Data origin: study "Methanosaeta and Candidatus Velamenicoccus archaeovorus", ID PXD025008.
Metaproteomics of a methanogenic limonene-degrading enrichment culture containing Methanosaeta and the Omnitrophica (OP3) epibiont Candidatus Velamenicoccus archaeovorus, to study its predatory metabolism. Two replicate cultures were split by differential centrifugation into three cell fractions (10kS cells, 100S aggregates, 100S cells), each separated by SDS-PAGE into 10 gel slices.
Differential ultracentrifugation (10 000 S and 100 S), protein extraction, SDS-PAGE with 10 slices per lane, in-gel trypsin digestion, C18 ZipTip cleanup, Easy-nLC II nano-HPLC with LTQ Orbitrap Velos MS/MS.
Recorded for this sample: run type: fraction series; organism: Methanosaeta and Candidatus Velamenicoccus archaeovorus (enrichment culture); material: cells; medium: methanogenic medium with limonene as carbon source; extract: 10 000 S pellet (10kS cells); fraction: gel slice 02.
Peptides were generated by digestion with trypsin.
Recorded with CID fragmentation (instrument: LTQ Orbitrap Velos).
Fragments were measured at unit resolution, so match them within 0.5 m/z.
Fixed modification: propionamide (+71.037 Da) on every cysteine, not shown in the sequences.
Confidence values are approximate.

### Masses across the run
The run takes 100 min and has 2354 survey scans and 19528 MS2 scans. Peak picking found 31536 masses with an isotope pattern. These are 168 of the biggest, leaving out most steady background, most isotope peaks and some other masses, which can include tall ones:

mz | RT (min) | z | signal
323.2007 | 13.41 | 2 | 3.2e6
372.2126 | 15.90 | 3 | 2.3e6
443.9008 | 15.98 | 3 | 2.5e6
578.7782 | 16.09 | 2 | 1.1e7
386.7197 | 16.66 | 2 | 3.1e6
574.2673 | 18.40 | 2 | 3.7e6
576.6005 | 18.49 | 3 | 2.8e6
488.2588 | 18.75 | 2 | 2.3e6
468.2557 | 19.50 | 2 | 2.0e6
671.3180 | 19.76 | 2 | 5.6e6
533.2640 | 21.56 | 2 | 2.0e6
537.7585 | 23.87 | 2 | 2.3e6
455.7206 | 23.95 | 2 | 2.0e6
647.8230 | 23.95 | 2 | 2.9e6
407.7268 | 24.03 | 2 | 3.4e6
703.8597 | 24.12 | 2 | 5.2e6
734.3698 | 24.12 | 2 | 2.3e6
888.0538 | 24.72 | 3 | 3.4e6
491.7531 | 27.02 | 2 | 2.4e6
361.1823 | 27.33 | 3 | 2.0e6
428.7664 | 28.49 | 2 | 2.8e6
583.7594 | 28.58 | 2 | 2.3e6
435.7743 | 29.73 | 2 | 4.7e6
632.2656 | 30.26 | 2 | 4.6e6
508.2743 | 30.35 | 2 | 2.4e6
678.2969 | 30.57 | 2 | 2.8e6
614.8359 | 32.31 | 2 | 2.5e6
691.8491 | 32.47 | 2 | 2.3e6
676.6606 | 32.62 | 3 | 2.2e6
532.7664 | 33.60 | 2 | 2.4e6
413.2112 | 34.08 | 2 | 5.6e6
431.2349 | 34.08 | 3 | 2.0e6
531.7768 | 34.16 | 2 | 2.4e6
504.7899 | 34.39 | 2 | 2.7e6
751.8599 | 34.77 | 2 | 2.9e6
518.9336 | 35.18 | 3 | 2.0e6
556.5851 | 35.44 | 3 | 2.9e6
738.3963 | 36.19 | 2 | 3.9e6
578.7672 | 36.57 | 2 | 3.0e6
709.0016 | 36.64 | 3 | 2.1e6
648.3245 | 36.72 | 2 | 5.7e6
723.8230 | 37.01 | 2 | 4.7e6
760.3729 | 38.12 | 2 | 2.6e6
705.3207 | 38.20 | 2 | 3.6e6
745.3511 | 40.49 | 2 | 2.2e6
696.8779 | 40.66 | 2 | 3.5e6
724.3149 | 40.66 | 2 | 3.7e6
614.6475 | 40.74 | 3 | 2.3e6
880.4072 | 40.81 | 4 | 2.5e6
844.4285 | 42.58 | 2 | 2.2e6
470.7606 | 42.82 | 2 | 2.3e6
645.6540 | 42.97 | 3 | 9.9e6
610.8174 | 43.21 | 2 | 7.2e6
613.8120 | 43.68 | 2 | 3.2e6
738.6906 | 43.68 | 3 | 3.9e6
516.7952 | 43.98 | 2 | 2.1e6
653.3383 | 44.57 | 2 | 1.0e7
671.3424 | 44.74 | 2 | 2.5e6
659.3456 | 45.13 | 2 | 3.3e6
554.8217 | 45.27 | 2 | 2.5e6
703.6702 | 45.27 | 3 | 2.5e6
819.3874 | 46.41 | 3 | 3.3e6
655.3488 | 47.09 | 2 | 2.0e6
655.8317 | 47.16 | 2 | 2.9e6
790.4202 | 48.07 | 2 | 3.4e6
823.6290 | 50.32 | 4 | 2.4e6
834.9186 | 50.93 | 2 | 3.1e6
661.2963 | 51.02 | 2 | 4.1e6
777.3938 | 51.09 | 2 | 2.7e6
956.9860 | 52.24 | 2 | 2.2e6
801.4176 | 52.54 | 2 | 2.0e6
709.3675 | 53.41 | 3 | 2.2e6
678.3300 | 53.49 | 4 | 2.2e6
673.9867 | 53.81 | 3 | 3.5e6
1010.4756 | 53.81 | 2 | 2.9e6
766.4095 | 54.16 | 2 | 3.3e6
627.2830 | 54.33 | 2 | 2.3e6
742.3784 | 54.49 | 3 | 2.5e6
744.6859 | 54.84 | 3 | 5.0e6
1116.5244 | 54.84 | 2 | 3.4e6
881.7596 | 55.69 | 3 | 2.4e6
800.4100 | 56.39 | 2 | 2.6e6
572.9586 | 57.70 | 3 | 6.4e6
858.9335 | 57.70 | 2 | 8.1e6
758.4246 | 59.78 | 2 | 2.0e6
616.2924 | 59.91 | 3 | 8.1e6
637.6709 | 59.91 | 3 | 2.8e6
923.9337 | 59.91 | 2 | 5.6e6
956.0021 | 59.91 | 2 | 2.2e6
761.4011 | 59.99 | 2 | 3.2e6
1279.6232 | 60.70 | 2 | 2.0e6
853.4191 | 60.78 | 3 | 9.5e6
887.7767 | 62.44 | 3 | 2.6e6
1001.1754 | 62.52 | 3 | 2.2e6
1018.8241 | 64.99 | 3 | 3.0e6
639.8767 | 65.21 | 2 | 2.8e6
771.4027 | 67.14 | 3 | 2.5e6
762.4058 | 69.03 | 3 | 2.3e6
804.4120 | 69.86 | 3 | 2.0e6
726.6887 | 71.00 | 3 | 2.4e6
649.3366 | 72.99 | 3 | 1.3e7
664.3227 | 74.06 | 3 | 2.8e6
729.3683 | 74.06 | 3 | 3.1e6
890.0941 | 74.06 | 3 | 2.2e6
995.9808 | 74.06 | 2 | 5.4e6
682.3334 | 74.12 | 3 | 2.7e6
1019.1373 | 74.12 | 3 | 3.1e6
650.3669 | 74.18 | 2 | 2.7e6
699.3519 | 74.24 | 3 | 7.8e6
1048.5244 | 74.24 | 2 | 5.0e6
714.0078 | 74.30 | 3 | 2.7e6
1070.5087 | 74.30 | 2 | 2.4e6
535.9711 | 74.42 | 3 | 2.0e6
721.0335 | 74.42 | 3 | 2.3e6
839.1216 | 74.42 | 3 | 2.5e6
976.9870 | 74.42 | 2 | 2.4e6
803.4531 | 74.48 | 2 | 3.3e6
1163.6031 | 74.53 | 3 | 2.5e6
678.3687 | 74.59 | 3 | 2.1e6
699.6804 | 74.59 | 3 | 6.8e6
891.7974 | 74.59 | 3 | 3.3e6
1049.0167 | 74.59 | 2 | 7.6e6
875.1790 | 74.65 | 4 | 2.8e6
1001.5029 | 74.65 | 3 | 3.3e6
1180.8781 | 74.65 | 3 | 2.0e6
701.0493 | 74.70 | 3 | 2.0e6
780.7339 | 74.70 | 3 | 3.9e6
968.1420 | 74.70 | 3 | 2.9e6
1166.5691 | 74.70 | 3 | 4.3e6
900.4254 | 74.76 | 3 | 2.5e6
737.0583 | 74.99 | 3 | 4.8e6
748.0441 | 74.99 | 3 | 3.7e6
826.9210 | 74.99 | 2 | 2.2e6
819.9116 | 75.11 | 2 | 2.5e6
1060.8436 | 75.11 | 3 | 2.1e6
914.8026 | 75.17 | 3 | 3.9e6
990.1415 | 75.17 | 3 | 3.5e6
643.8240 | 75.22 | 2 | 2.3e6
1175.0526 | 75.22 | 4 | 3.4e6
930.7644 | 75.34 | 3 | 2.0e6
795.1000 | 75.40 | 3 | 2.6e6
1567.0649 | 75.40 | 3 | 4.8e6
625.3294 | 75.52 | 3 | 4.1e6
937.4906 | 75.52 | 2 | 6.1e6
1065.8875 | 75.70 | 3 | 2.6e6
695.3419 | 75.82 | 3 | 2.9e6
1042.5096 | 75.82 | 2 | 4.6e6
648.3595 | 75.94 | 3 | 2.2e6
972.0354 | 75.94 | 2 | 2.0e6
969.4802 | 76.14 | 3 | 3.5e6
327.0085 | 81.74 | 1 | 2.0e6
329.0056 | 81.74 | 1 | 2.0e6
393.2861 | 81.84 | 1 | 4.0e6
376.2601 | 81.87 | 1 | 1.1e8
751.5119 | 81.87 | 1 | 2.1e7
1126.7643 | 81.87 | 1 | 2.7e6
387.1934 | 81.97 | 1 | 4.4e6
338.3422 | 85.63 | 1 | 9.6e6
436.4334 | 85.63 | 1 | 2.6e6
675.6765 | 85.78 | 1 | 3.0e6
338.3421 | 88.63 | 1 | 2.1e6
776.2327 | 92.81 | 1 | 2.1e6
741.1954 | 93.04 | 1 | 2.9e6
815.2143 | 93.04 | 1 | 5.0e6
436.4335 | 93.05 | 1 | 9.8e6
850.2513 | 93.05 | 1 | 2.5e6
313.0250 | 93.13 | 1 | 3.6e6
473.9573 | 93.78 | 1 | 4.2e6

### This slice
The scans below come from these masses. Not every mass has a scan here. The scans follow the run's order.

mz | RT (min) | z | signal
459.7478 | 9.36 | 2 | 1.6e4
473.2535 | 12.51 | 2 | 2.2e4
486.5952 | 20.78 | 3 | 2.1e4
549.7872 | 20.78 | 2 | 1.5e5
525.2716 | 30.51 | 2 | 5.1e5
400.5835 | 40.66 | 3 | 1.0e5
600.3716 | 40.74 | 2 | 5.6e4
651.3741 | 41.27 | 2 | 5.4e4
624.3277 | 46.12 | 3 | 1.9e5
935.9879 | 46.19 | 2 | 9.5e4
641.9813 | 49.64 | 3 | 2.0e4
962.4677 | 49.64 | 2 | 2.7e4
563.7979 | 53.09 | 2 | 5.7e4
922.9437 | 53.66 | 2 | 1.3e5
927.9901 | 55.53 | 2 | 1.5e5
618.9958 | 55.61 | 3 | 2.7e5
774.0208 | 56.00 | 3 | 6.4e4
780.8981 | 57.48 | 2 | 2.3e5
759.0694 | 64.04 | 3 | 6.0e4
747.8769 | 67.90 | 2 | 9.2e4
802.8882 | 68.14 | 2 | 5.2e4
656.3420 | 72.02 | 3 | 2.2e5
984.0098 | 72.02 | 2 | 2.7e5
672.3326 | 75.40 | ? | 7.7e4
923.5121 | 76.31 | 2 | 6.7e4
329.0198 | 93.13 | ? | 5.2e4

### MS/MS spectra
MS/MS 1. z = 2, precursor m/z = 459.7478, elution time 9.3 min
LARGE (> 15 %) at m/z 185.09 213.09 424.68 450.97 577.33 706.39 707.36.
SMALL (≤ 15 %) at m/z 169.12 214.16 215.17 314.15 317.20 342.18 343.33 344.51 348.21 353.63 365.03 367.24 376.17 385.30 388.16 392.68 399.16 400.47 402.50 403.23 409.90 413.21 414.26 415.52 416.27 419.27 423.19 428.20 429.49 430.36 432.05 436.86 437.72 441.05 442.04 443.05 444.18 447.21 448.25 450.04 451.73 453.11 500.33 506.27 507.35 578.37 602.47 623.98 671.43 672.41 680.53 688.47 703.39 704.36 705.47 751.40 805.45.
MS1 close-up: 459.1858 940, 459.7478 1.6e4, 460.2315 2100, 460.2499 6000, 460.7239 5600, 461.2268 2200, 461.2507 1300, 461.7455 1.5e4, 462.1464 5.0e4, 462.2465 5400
Interpreted peaks: 348.21: y4 | 419.27: y5 +A | 506.27: y6 +S | 577.33: y7 +A | 706.39: y8 +E | 353.63: y8++ | 805.45: y9 +V | 403.23: y9++ | 213.09: b2 +IV | 342.18: b3 +E | 413.21: b4 +A | 185.09: a2 | 450.97: p-H2O++ | 414.26: b4 M+1 | 507.35: y6 M+1 | 578.37: y7 M+1 | 707.36: y8 M+1
Match: IVEASAGSGK, probability 99%

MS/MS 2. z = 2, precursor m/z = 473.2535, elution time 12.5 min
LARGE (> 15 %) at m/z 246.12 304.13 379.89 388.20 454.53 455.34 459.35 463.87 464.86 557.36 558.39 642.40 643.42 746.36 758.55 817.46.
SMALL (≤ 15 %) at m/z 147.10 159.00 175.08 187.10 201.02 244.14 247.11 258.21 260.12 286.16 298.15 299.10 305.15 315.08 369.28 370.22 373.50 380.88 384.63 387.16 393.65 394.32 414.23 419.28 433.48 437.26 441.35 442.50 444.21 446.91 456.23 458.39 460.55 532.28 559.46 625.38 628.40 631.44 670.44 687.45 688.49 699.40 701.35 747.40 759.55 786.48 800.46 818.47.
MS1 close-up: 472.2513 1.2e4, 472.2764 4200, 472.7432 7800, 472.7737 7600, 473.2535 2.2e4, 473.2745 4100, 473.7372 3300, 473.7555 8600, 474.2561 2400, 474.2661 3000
Interpreted peaks: 175.08: y1 +R | 304.13: y2 +E | 419.28: y3 +D | 532.28: y4 +I | 631.44: y5 +V | 746.36: y6 +D | 817.46: y7 +A | 414.23: b4 | 642.40: b6 +ID | 286.16: y2-H2O | 800.46: y7-NH3 | 298.15: b3-NH3 | 625.38: b6-NH3 | 463.87: p-H2O++ | 643.42: b6 M+1 | 747.40: y6 M+1 | 818.47: y7 M+1
Match: KADVIDER, probability 99%

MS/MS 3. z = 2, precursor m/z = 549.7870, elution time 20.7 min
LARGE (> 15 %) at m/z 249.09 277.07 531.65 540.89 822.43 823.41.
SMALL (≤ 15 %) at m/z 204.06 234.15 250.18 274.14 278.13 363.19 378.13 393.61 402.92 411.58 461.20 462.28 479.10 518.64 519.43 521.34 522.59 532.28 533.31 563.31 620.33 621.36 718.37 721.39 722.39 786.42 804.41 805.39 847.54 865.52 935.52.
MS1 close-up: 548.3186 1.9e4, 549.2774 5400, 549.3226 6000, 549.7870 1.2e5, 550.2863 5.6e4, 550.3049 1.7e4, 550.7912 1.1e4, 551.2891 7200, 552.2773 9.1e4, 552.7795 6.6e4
Interpreted peaks: 234.15: y2 +SK | 363.19: y3 +E | 563.31: y5 +TV | 620.33: y6 +G | 721.39: y7 +T | 822.43: y8 +T | 277.07: b2 +YI | 378.13: b3 +T | 865.52: b8 | 804.41: y8-H2O | 402.92: y8-H2O++ | 461.20: b4-H2O | 718.37: b7-H2O | 249.09: a2 | 540.89: p-H2O++ | 621.36: y6 M+1 | 722.39: y7 M+1 | 823.41: y8 M+1
Match: YITTGTVESK, probability 99%

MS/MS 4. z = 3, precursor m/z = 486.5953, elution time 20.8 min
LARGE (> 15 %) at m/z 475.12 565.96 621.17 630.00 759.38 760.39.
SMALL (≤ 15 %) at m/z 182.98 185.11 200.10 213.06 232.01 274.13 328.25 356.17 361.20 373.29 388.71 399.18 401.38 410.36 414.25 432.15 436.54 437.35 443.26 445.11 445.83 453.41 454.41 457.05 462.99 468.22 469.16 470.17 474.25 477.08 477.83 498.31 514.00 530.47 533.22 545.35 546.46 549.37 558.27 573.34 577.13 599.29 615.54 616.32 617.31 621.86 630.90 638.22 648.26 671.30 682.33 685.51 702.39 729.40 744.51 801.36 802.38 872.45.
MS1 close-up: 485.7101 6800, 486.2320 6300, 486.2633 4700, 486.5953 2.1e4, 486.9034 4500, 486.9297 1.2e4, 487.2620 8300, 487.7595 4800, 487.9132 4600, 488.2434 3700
Interpreted peaks: 361.20: y3 +EGR | 432.15: y4 +A | 648.26: y6 +DT | 388.71: y7++ +K | 530.47: y10++ +GII | 565.96: y11++ +A | 630.00: y12++ +Q | 200.10: b2 +AQ | 328.25: b3 +Q | 399.18: b4 +A | 682.33: b7 +GII | 549.37: b11++ | 759.38: y7-NH3 | 182.98: b2-NH3 | 621.17: y12-H2O++ or y12-NH3++ | 760.39: y7-NH3 M+1
Match: AQQAGIIKDTAEGR, probability 99%

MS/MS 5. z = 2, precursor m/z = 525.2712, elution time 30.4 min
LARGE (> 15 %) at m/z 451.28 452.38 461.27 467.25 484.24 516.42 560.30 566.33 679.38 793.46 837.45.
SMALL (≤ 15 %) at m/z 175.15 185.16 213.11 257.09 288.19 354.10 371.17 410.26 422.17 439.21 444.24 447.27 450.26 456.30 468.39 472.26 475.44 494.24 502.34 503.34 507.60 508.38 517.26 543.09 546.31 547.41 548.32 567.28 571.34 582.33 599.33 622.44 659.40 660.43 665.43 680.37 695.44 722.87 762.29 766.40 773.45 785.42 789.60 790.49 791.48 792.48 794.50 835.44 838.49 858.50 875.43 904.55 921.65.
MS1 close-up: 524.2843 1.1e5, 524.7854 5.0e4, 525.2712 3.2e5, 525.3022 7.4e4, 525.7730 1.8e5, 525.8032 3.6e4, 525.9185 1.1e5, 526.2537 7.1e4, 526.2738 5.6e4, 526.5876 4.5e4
Interpreted peaks: 175.15: y1 +R | 288.19: y2 +L | 451.28: y3 +Y | 566.33: y4 +D | 679.38: y5 +I | 793.46: y6 +N | 461.27: y7++ +Q | 257.09: b3 +GAQ | 371.17: b4 +N | 484.24: b5 +I | 599.33: b6 +D | 762.29: b7 +Y | 875.43: b8 +L | 904.55: y7-NH3 | 452.38: y7-H2O++ | 354.10: b4-NH3 | 467.25: b5-NH3 | 582.33: b6-NH3 | 858.50: b8-NH3 | 456.30: a5 | 516.42: p-H2O++ | 468.39: b5-NH3 M+1 | 567.28: y4 M+1 | 680.37: y5 M+1 | 794.50: y6 M+1
Match: GAQNIDYLR, probability 99%

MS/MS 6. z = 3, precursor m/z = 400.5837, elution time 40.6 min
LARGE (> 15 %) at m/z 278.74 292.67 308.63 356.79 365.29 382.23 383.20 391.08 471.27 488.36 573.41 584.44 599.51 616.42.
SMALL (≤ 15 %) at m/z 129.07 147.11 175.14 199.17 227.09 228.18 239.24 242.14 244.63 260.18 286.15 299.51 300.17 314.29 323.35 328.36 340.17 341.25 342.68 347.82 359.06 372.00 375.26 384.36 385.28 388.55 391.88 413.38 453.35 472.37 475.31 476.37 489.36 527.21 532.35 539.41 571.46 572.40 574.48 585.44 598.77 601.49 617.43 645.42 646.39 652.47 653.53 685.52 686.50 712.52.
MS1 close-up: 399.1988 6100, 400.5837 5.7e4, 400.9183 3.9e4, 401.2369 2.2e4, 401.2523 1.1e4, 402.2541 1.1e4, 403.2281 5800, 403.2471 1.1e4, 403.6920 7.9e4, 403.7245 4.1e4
Interpreted peaks: 147.11: y1 +K | 260.18: y2 +L | 375.26: y3 +D | 488.36: y4 +L | 616.42: y5 +Q | 308.63: y5++ | 365.29: y6++ +I | 584.44: b6 | 292.67: b6++ | 712.52: b7 +Q | 356.79: b7++ | 413.38: b8++ +L | 382.23: b4-H2O | 453.35: b5-H2O | 471.27: b5 or b9++ | 489.36: y4 M+1 | 585.44: b6 M+1 | 617.43: y5 M+1
Match: KGITAIQLDLK, probability 99%

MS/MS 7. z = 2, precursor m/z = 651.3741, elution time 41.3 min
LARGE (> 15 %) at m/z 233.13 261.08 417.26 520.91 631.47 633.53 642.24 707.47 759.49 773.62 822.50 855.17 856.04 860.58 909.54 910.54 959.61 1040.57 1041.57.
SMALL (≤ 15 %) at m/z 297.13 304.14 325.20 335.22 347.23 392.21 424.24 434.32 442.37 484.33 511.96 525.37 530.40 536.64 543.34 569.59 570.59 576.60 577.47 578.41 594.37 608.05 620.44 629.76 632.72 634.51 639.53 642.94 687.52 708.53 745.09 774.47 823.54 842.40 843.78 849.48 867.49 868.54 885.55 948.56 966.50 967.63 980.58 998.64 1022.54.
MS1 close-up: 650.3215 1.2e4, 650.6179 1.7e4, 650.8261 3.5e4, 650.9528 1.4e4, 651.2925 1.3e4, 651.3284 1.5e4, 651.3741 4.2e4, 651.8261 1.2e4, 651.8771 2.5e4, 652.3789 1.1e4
Interpreted peaks: 304.14: y2 +ER | 417.26: y3 +I | 530.40: y4 +L | 631.47: y5 +T | 759.49: y6 +Q | 860.58: y7 +T | 959.61: y8 +V | 442.37: b5 | 543.34: b6 +T | 885.55: b9 +QTL | 998.64: b10 +I | 578.41: y10-H2O++ | 325.20: b4-H2O | 424.24: b5-H2O | 525.37: b6-H2O | 867.49: b9-H2O | 980.58: b10-H2O | 642.24: p-H2O++
Match: AGTIVTQTLIER, probability 99%

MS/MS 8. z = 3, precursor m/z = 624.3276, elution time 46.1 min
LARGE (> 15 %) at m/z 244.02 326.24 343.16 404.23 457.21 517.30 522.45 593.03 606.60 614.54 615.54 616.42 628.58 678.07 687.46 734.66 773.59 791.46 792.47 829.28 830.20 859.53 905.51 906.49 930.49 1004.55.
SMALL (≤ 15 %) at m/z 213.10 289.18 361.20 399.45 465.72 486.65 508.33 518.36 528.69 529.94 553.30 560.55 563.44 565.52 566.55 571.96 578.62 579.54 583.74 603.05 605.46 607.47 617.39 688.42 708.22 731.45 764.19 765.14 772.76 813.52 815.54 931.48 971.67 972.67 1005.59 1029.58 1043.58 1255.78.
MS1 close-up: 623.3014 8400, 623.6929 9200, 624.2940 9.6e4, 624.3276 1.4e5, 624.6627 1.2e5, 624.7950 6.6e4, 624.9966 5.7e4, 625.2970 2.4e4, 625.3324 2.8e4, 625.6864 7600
Interpreted peaks: 289.18: y2 +NR | 404.23: y3 +D | 517.30: y4 +I | 616.42: y5 +V | 687.46: y6 +A | 815.54: y7 +Q | 529.94: y9++ +DQ | 773.59: y14++ | 213.10: b2 +IV | 326.24: b3 +L | 813.52: b8 | 593.03: b11++ +DQQ | 1255.78: b12 +A | 628.58: b12++ | 678.07: b13++ +V | 734.66: b14++ +I | 583.74: b11-H2O++ | 518.36: y4 M+1 | 617.39: y5 M+1 | 688.42: y6 M+1
Match: IVLPGM[+15.9949]SVDQQAVIDNR, probability 98%

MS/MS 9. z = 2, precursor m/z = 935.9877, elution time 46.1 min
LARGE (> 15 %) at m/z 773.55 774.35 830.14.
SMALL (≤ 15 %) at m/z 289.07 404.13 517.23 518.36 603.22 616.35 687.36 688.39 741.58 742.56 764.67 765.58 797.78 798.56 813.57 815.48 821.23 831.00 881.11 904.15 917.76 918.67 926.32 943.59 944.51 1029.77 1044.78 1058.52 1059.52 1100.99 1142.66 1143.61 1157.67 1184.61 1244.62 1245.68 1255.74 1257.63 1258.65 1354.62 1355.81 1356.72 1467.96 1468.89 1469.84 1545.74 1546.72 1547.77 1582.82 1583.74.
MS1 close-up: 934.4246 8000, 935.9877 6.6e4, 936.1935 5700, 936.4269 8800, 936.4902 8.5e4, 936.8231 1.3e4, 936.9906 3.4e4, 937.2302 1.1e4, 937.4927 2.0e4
Same neutral mass as scan 8, at another charge and at about the same time. Shared peaks include scan 8's y2, y3, y4, y5, y6 and y14++.
Interpreted peaks: 289.07: y2 +NR | 404.13: y3 +D | 517.23: y4 +I | 616.35: y5 +V | 687.36: y6 +A | 943.59: y8 +QQ | 1058.52: y9 +D | 1545.74: y14 | 773.55: y14++ | 830.14: y15++ +L | 1184.61: b11 | 1354.62: b13 +AV | 1467.96: b14 +I | 1582.82: b15 +D | 518.36: y4 M+1 | 688.39: y6 M+1 | 944.51: y8 M+1 | 1059.52: y9 M+1 | 1355.81: b13 M+1 | 1468.89: b14 M+1 | 1546.72: y14 M+1 | 1583.74: b15 M+1
Match: IVLPGM[+15.9949]SVDQQAVIDNR, probability 98%

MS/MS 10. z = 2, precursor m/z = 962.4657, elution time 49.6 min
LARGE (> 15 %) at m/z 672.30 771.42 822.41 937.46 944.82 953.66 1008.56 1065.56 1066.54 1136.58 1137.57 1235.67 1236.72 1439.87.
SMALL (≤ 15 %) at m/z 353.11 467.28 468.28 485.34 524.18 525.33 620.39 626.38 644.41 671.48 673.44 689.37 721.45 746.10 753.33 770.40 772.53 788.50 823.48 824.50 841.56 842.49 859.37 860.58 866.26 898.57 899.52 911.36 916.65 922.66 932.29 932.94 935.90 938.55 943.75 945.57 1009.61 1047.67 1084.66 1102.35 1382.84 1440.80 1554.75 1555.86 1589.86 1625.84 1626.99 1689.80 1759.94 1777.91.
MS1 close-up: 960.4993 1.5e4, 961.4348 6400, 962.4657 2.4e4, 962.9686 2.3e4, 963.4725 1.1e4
Interpreted peaks: 620.39: y6 | 721.45: y7 +T | 822.41: y8 +T | 937.46: y9 +D | 1008.56: y10 +A | 1065.56: y11 +G | 1136.58: y12 +A | 1235.67: y13 +V | 1382.84: y14 +F | 1439.87: y15 +G | 1554.75: y16 +D | 1625.84: y17 +A | 485.34: b5 | 689.37: b7 +GF | 788.50: b8 +V | 859.37: b9 +A | 916.65: b10 +G | 1047.67: y11-H2O | 353.11: b4-NH3 | 467.28: b5-H2O | 525.33: b6-NH3 | 671.48: b7-H2O | 672.30: b7-NH3 | 770.40: b8-H2O | 771.42: b8-NH3 | 841.56: b9-H2O | 842.49: b9-NH3 | 1084.66: b12-H2O | 1589.86: b17-H2O | 1689.80: b18-NH3 | 1759.94: b19-H2O | 898.57: y19++ or b10-H2O | 953.66: p-H2O++ | 673.44: b7-NH3 M+1 | 772.53: b8-NH3 M+1 | 823.48: y8 M+1 | 938.55: y9 M+1 | 1009.61: y10 M+1 | 1066.54: y11 M+1 | 1137.57: y12 M+1 | 1236.72: y13 M+1 | 1440.80: y15 M+1 | 1555.86: y16 M+1 | 1626.99: y17 M+1
Match: QGLADGFVAGADTTTSDVAK, probability 99%

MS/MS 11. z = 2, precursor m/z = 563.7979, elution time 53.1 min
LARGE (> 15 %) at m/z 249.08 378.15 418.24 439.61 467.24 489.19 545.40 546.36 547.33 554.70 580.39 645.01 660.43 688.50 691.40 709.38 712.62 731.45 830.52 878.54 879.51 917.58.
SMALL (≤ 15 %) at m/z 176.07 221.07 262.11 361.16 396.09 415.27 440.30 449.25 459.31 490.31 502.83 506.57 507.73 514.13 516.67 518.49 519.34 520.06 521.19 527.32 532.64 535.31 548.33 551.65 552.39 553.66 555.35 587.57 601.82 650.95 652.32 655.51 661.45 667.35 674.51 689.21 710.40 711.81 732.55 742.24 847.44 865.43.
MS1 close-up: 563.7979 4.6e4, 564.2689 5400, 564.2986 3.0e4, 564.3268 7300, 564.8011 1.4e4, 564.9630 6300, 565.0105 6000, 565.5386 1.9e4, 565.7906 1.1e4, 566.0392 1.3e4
Interpreted peaks: 262.11: y2 +SR | 361.16: y3 +V | 418.24: y4 +G | 547.33: y5 +E | 660.43: y6 +I | 731.45: y7 +A | 878.54: y8 +F | 439.61: y8++ | 249.08: b2 +FT | 396.09: b3 +F | 467.24: b4 +A | 580.39: b5 +I | 709.38: b6 +E | 865.43: b8 +GV | 378.15: b3-H2O | 449.25: b4-H2O | 691.40: b6-H2O | 847.44: b8-H2O | 221.07: a2 | 552.39: a5 | 554.70: p-H2O++ | 548.33: y5 M+1 | 661.45: y6 M+1 | 710.40: b6 M+1 | 732.55: y7 M+1 | 879.51: y8 M+1
Match: FTFAIEGVSR, probability 99%

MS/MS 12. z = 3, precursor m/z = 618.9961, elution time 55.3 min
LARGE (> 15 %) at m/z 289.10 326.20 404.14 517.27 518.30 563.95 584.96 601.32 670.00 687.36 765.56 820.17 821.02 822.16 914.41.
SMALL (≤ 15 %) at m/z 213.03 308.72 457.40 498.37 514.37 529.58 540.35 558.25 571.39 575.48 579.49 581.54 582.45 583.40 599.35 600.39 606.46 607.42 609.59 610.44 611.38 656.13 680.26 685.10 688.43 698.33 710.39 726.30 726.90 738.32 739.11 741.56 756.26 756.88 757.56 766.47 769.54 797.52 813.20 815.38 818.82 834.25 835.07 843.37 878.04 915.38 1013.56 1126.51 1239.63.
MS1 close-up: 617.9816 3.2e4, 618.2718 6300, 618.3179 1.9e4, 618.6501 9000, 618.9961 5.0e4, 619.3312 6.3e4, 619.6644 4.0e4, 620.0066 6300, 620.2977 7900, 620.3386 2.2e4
Compared with scan 9, the neutral mass is about 15.99 Da lighter. Shared peaks include that scan's y2, y3, y4 and y6. Shifted by that mass, divided by the ion's charge: scan 9's y14++ to 765.56.
Interpreted peaks: 289.10: y2 +NR | 404.14: y3 +D | 517.27: y4 +I | 308.72: y5++ +V | 687.36: y6 +A | 815.38: y7 +Q | 529.58: y9++ +DQ | 579.49: y10++ +V | 765.56: y14++ | 213.03: b2 +IV | 326.20: b3 +L | 698.33: b7 | 797.52: b8 +V | 584.96: b11++ +DQQ | 1239.63: b12 +A | 670.00: b13++ +V | 726.30: b14++ +I | 599.35: y5-NH3 | 611.38: b6 or b12-H2O++ | 518.30: y4 M+1
Match: IVLPGMSVDQQAVIDNR, probability 99%

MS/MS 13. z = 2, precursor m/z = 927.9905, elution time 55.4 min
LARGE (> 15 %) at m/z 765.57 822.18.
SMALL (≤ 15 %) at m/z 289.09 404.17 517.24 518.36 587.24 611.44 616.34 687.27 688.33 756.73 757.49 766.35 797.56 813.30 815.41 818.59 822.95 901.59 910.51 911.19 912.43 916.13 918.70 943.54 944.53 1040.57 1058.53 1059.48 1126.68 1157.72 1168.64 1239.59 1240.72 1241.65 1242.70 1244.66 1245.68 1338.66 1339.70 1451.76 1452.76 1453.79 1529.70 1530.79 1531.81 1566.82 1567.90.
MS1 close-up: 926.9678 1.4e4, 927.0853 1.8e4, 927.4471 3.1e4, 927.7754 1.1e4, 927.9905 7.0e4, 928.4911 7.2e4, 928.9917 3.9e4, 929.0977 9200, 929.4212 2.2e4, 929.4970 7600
Same neutral mass as scan 12, at another charge and at about the same time. Recurring here: that scan's b12, y2, y3, y4, y6, y7 and y14++.
Interpreted peaks: 289.09: y2 +NR | 404.17: y3 +D | 517.24: y4 +I | 616.34: y5 +V | 687.27: y6 +A | 815.41: y7 +Q | 943.54: y8 +Q | 1058.53: y9 +D | 1244.66: y11 +SV | 1529.70: y14 +PGM | 765.57: y14++ | 822.18: y15++ +L | 912.43: b9 | 1168.64: b11 +QQ | 1239.59: b12 +A | 1338.66: b13 +V | 1451.76: b14 +I | 1566.82: b15 +D | 518.36: y4 M+1 | 688.33: y6 M+1 | 944.53: y8 M+1 | 1059.48: y9 M+1 | 1240.72: b12 M+1 | 1245.68: y11 M+1 | 1339.70: b13 M+1 | 1452.76: b14 M+1 | 1530.79: y14 M+1
Match: IVLPGMSVDQQAVIDNR, probability 99%

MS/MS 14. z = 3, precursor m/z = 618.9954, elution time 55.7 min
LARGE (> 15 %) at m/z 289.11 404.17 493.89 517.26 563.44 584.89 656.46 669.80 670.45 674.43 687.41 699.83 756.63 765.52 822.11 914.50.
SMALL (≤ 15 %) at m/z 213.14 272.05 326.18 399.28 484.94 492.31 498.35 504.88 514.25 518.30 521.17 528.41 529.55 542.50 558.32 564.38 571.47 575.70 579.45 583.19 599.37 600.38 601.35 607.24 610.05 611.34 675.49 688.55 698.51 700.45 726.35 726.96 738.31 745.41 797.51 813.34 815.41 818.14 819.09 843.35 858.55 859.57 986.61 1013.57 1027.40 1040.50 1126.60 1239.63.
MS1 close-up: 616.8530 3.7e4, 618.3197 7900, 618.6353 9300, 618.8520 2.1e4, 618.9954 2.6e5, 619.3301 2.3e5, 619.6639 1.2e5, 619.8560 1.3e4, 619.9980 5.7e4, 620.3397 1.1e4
The same neutral mass as scan 13, at another charge and at about the same time. The peaks in common include scan 13's b12, y2, y3, y4, y6, y7, y14++ and y15++.
Interpreted peaks: 289.11: y2 +NR | 404.17: y3 +D | 517.26: y4 +I | 687.41: y6 +AV | 815.41: y7 +Q | 579.45: y10++ +VDQ | 765.52: y14++ | 822.11: y15++ +L | 213.14: b2 +IV | 326.18: b3 +L | 611.34: b6 +PGM | 698.51: b7 +S | 1040.50: b10 +VDQ | 584.89: b11++ +Q | 1239.63: b12 +A | 669.80: b13++ +V | 726.35: b14++ +I | 272.05: y2-NH3 | 599.37: y5-NH3 | 518.30: y4 M+1
Match: IVLPGMSVDQQAVIDNR, probability 99%

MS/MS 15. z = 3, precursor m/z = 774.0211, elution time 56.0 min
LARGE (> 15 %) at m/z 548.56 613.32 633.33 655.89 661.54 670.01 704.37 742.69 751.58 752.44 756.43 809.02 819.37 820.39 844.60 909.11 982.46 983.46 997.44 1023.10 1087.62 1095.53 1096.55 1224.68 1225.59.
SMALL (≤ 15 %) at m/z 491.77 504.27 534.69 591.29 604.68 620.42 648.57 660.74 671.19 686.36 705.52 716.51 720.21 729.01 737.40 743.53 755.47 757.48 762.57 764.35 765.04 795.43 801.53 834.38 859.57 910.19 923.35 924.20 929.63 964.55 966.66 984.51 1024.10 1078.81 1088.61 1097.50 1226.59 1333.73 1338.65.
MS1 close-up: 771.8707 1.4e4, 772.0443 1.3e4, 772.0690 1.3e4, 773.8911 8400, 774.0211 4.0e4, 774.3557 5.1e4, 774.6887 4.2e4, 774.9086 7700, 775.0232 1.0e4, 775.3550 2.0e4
Interpreted peaks: 504.27: y4 | 633.33: y5 +E | 704.37: y6 +A | 819.37: y7 +D | 982.46: y8 +Y | 491.77: y8++ | 1095.53: y9 +I | 1224.68: y10 +E | 720.21: b6 | 834.38: b7 +N | 997.44: b8 +Y | 1096.55: b9 +V | 1225.59: b10 +E | 1338.65: b11 +I | 670.01: b11++ | 751.58: b12++ +Y | 809.02: b13++ +D | 844.60: b14++ +A | 909.11: b15++ +E | 966.66: b16++ +D | 1023.10: b17++ +I | 1087.62: b18++ +E | 686.36: y6-H2O | 548.56: y9++ or b9++ | 705.52: y6 M+1 | 820.39: y7 M+1 | 983.46: y8 M+1 | 1097.50: b9 M+1 | 1226.59: b10 M+1
Match: GEKEEFNYVEIYDAEDIEK, probability 99%

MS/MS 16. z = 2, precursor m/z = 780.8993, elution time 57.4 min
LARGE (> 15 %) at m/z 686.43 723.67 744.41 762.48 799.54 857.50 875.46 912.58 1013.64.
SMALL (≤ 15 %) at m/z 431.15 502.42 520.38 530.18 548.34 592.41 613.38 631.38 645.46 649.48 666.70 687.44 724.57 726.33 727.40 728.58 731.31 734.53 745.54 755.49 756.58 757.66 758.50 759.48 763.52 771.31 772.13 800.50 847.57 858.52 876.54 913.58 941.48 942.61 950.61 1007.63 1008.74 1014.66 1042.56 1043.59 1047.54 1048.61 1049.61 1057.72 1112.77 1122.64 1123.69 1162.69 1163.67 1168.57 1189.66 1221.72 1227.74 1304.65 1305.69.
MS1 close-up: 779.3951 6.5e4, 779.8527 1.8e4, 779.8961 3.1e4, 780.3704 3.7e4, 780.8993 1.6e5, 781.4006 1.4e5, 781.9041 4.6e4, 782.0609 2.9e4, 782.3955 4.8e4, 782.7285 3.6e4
Interpreted peaks: 686.43: y7 | 799.54: y8 +I | 912.58: y9 +L | 1013.64: y10 +T | 1112.77: y11 +V | 1227.74: y12 +D | 548.34: b5 | 649.48: b6 +T | 762.48: b7 +L | 875.46: b8 +I | 431.15: b4-H2O | 631.38: b6-H2O | 744.41: b7-H2O | 857.50: b8-H2O | 520.38: a5 | 847.57: a8 | 687.44: y7 M+1 | 745.54: b7-H2O M+1 | 763.52: b7 M+1 | 800.50: y8 M+1 | 858.52: b8-H2O M+1 | 876.54: b8 M+1 | 913.58: y9 M+1 | 1014.66: y10 M+1
Match: EGFDVTLIPDNAAAK, probability 99%

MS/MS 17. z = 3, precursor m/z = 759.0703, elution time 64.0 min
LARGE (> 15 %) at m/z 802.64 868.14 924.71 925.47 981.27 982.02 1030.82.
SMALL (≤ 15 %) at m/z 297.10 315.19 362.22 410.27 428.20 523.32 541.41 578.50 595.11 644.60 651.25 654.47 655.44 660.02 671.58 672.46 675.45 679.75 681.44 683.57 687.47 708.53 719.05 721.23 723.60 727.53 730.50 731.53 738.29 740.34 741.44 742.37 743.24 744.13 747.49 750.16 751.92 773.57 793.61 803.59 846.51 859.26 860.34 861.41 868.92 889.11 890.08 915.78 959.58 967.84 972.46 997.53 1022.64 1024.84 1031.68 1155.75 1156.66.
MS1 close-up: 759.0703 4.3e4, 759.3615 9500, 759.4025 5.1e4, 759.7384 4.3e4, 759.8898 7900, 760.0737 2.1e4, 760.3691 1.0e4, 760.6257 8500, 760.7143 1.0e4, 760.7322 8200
Interpreted peaks: 675.45: y6 | 708.53: y13++ | 751.92: y14++ +S | 802.64: y15++ +T | 868.14: y16++ +M | 924.71: y17++ +I | 981.27: y18++ +I | 315.19: b3 +NTV | 428.20: b4 +I | 541.41: b5 +I | 672.46: b6 +M | 773.57: b7 +T | 297.10: b3-H2O | 410.27: b4-H2O | 523.32: b5-H2O | 1030.82: y19++ or y9
Match: NTVIIMTSNIGTELIGAEKDR, probability 99%

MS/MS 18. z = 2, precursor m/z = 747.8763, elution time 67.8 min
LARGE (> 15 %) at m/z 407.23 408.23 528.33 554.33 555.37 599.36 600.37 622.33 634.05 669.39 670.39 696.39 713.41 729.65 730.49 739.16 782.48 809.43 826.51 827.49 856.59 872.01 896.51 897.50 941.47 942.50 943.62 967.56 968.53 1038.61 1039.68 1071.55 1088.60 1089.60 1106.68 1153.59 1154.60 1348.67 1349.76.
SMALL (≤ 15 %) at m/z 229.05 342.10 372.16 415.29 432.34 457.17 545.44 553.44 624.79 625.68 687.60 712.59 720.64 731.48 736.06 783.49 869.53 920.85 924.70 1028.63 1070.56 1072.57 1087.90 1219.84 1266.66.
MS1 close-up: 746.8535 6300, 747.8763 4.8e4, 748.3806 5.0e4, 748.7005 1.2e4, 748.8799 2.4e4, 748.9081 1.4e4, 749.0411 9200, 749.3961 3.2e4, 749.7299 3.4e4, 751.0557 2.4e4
Interpreted peaks: 407.23: y3 +PYK | 554.33: y4 +F | 669.39: y5 +D | 782.48: y6 +I | 896.51: y7 +N | 967.56: y8 +A | 1038.61: y9 +A | 1153.59: y10 +D | 1266.66: y11 +I | 634.05: y11++ | 229.05: b2 +DL | 457.17: b4 +ID | 528.33: b5 +A | 599.36: b6 +A | 713.41: b7 +N | 826.51: b8 +I | 941.47: b9 +D | 1088.60: b10 +F | 1348.67: b12 +PY | 696.39: b7-NH3 | 809.43: b8-NH3 | 1070.56: b10-H2O | 1071.55: b10-NH3 | 739.16: p-H2O++ | 408.23: y3 M+1 | 555.37: y4 M+1 | 600.37: b6 M+1 | 670.39: y5 M+1 | 783.49: y6 M+1 | 827.49: b8 M+1 | 897.50: y7 M+1 | 942.50: b9 M+1 | 968.53: y8 M+1 | 1039.68: y9 M+1 | 1072.57: b10-NH3 M+1 | 1089.60: b10 M+1 | 1154.60: y10 M+1 | 1349.76: b12 M+1
Match: DLIDAANIDFPYK, probability 99%

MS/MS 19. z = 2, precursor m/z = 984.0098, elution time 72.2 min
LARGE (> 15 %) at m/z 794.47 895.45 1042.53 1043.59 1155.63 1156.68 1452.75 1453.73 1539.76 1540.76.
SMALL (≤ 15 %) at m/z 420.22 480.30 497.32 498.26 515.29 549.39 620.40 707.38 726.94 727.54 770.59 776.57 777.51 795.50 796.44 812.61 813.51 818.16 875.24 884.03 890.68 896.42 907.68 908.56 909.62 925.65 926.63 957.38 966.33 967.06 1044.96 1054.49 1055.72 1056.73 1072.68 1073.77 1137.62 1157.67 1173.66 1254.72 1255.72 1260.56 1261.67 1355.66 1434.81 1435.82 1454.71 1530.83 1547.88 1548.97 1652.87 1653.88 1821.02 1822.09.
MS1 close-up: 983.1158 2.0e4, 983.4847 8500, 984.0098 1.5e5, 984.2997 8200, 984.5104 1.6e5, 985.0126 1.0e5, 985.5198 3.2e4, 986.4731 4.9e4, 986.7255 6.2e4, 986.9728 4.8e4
Interpreted peaks: 420.22: y3 +SWK | 549.39: y4 +E | 620.40: y5 +A | 707.38: y6 +S | 895.45: y8 +TS | 1042.53: y9 +F | 1155.63: y10 +L | 1254.72: y11 +V | 1355.66: y12 +T | 1452.75: y13 +P | 726.94: y13++ | 1539.76: y14 +S | 770.59: y14++ | 1652.87: y15 +L | 884.03: y16++ +N | 515.29: b5 | 812.61: b8 +PTV | 925.65: b9 +L | 1072.68: b10 +F | 1173.66: b11 +T | 1547.88: b15 | 1821.02: b17 +SW | 1137.62: y10-H2O | 1434.81: y13-H2O | 1435.82: y13-NH3 | 497.32: b5-H2O | 498.26: b5-NH3 | 907.68: b9-H2O | 908.56: b9-NH3 | 1055.72: b10-NH3 | 1530.83: b15-NH3 | 794.47: b8-H2O or y7 | 813.51: b8 M+1 | 896.42: y8 M+1 | 909.62: b9-NH3 M+1 | 926.63: b9 M+1 | 1043.59: y9 M+1 | 1056.73: b10-NH3 M+1 | 1073.77: b10 M+1 | 1255.72: y11 M+1 | 1453.73: y13 M+1 | 1540.76: y14 M+1 | 1548.97: b15 M+1 | 1653.88: y15 M+1 | 1822.09: b17 M+1
Match: SLNLSPTVLFTSSAESWK, probability 99%

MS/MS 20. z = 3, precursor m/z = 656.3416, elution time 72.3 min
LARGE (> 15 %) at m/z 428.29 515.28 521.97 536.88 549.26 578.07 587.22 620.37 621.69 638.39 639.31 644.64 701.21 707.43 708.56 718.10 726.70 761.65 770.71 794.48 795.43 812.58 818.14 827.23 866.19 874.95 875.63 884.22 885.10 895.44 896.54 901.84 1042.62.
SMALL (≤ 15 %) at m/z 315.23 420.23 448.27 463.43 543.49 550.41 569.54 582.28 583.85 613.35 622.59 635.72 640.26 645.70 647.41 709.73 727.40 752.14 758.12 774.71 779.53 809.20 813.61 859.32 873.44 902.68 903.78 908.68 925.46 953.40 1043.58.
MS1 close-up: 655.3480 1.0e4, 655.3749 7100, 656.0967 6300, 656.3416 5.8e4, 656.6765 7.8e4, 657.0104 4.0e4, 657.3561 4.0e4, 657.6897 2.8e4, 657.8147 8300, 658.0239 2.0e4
The same neutral mass as scan 19, in a different charge state and at about the same time. Recurring here: that scan's y3, y4, y5, y6, y8, y9, y14++ and y16++.
Interpreted peaks: 420.23: y3 +SWK | 549.26: y4 +E | 620.37: y5 +A | 707.43: y6 +S | 794.48: y7 +S | 895.44: y8 +T | 1042.62: y9 +F | 521.97: y9++ | 770.71: y14++ | 827.23: y15++ +L | 884.22: y16++ +N | 315.23: b3 +SLN | 428.29: b4 +L | 515.28: b5 +S | 812.58: b8 +PTV | 925.46: b9 +L | 463.43: b9++ | 536.88: b10++ +F | 774.71: b15++ | 818.14: b16++ +S | 550.41: y4 M+1 | 795.43: y7 M+1 | 813.61: b8 M+1 | 896.54: y8 M+1 | 1043.58: y9 M+1
Match: SLNLSPTVLFTSSAESWK, probability 99%

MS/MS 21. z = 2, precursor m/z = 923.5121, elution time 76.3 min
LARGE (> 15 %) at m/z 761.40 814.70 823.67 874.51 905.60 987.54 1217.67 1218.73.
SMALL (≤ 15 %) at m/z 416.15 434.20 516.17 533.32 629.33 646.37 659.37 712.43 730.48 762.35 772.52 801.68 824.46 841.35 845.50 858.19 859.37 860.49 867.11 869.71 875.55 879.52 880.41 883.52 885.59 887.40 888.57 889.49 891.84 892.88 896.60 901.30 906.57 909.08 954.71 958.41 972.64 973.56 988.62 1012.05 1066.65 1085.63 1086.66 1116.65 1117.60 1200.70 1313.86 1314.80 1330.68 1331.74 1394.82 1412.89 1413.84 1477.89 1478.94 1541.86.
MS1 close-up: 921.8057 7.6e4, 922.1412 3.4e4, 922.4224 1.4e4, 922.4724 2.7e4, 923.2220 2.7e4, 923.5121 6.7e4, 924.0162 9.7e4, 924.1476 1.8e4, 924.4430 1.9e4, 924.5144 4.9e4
Interpreted peaks: 434.20: y4 | 533.32: y5 +V | 646.37: y6 +L | 761.40: y7 +D | 874.51: y8 +I | 987.54: y9 +L | 1116.65: y10 +E | 1217.67: y11 +T | 1330.68: y12 +L | 1477.89: y13 +F | 823.67: y15++ +PA | 867.11: y16++ +S | 629.33: b6 | 730.48: b7 +T | 859.37: b8 +E | 972.64: b9 +L | 1085.63: b10 +I | 1412.89: b13 +DLV | 1541.86: b14 +E | 416.15: y4-H2O | 712.43: b7-H2O | 841.35: b8-H2O | 1394.82: b13-H2O | 762.35: y7 M+1 | 860.49: b8 M+1 | 875.55: y8 M+1 | 973.56: b9 M+1 | 988.62: y9 M+1 | 1086.66: b10 M+1 | 1117.60: y10 M+1 | 1218.73: y11 M+1 | 1331.74: y12 M+1 | 1413.84: b13 M+1 | 1478.94: y13 M+1
Match: LSPAFLTELIDLVETGK, probability 99%

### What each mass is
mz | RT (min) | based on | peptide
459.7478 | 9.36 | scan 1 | IVEASAGSGK
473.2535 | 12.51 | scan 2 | KADVIDER
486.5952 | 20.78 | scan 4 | AQQAGIIKDTAEGR
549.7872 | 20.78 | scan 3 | YITTGTVESK
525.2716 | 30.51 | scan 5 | GAQNIDYLR
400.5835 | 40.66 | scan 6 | KGITAIQLDLK
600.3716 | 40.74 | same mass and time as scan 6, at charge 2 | KGITAIQLDLK
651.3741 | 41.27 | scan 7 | AGTIVTQTLIER
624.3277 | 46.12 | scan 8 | IVLPGM[+15.9949]SVDQQAVIDNR
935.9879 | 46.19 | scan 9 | IVLPGM[+15.9949]SVDQQAVIDNR
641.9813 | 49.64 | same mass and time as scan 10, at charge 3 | QGLADGFVAGADTTTSDVAK
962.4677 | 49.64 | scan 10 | QGLADGFVAGADTTTSDVAK
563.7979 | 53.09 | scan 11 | FTFAIEGVSR
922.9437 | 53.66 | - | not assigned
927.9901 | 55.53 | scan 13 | IVLPGMSVDQQAVIDNR
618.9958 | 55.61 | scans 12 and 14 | IVLPGMSVDQQAVIDNR
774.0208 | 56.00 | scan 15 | GEKEEFNYVEIYDAEDIEK
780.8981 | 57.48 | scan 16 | EGFDVTLIPDNAAAK
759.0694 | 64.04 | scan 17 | NTVIIMTSNIGTELIGAEKDR
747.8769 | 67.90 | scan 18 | DLIDAANIDFPYK
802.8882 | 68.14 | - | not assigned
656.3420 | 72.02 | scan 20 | SLNLSPTVLFTSSAESWK
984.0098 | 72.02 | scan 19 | SLNLSPTVLFTSSAESWK
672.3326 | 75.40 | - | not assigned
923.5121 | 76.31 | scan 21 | LSPAFLTELIDLVETGK
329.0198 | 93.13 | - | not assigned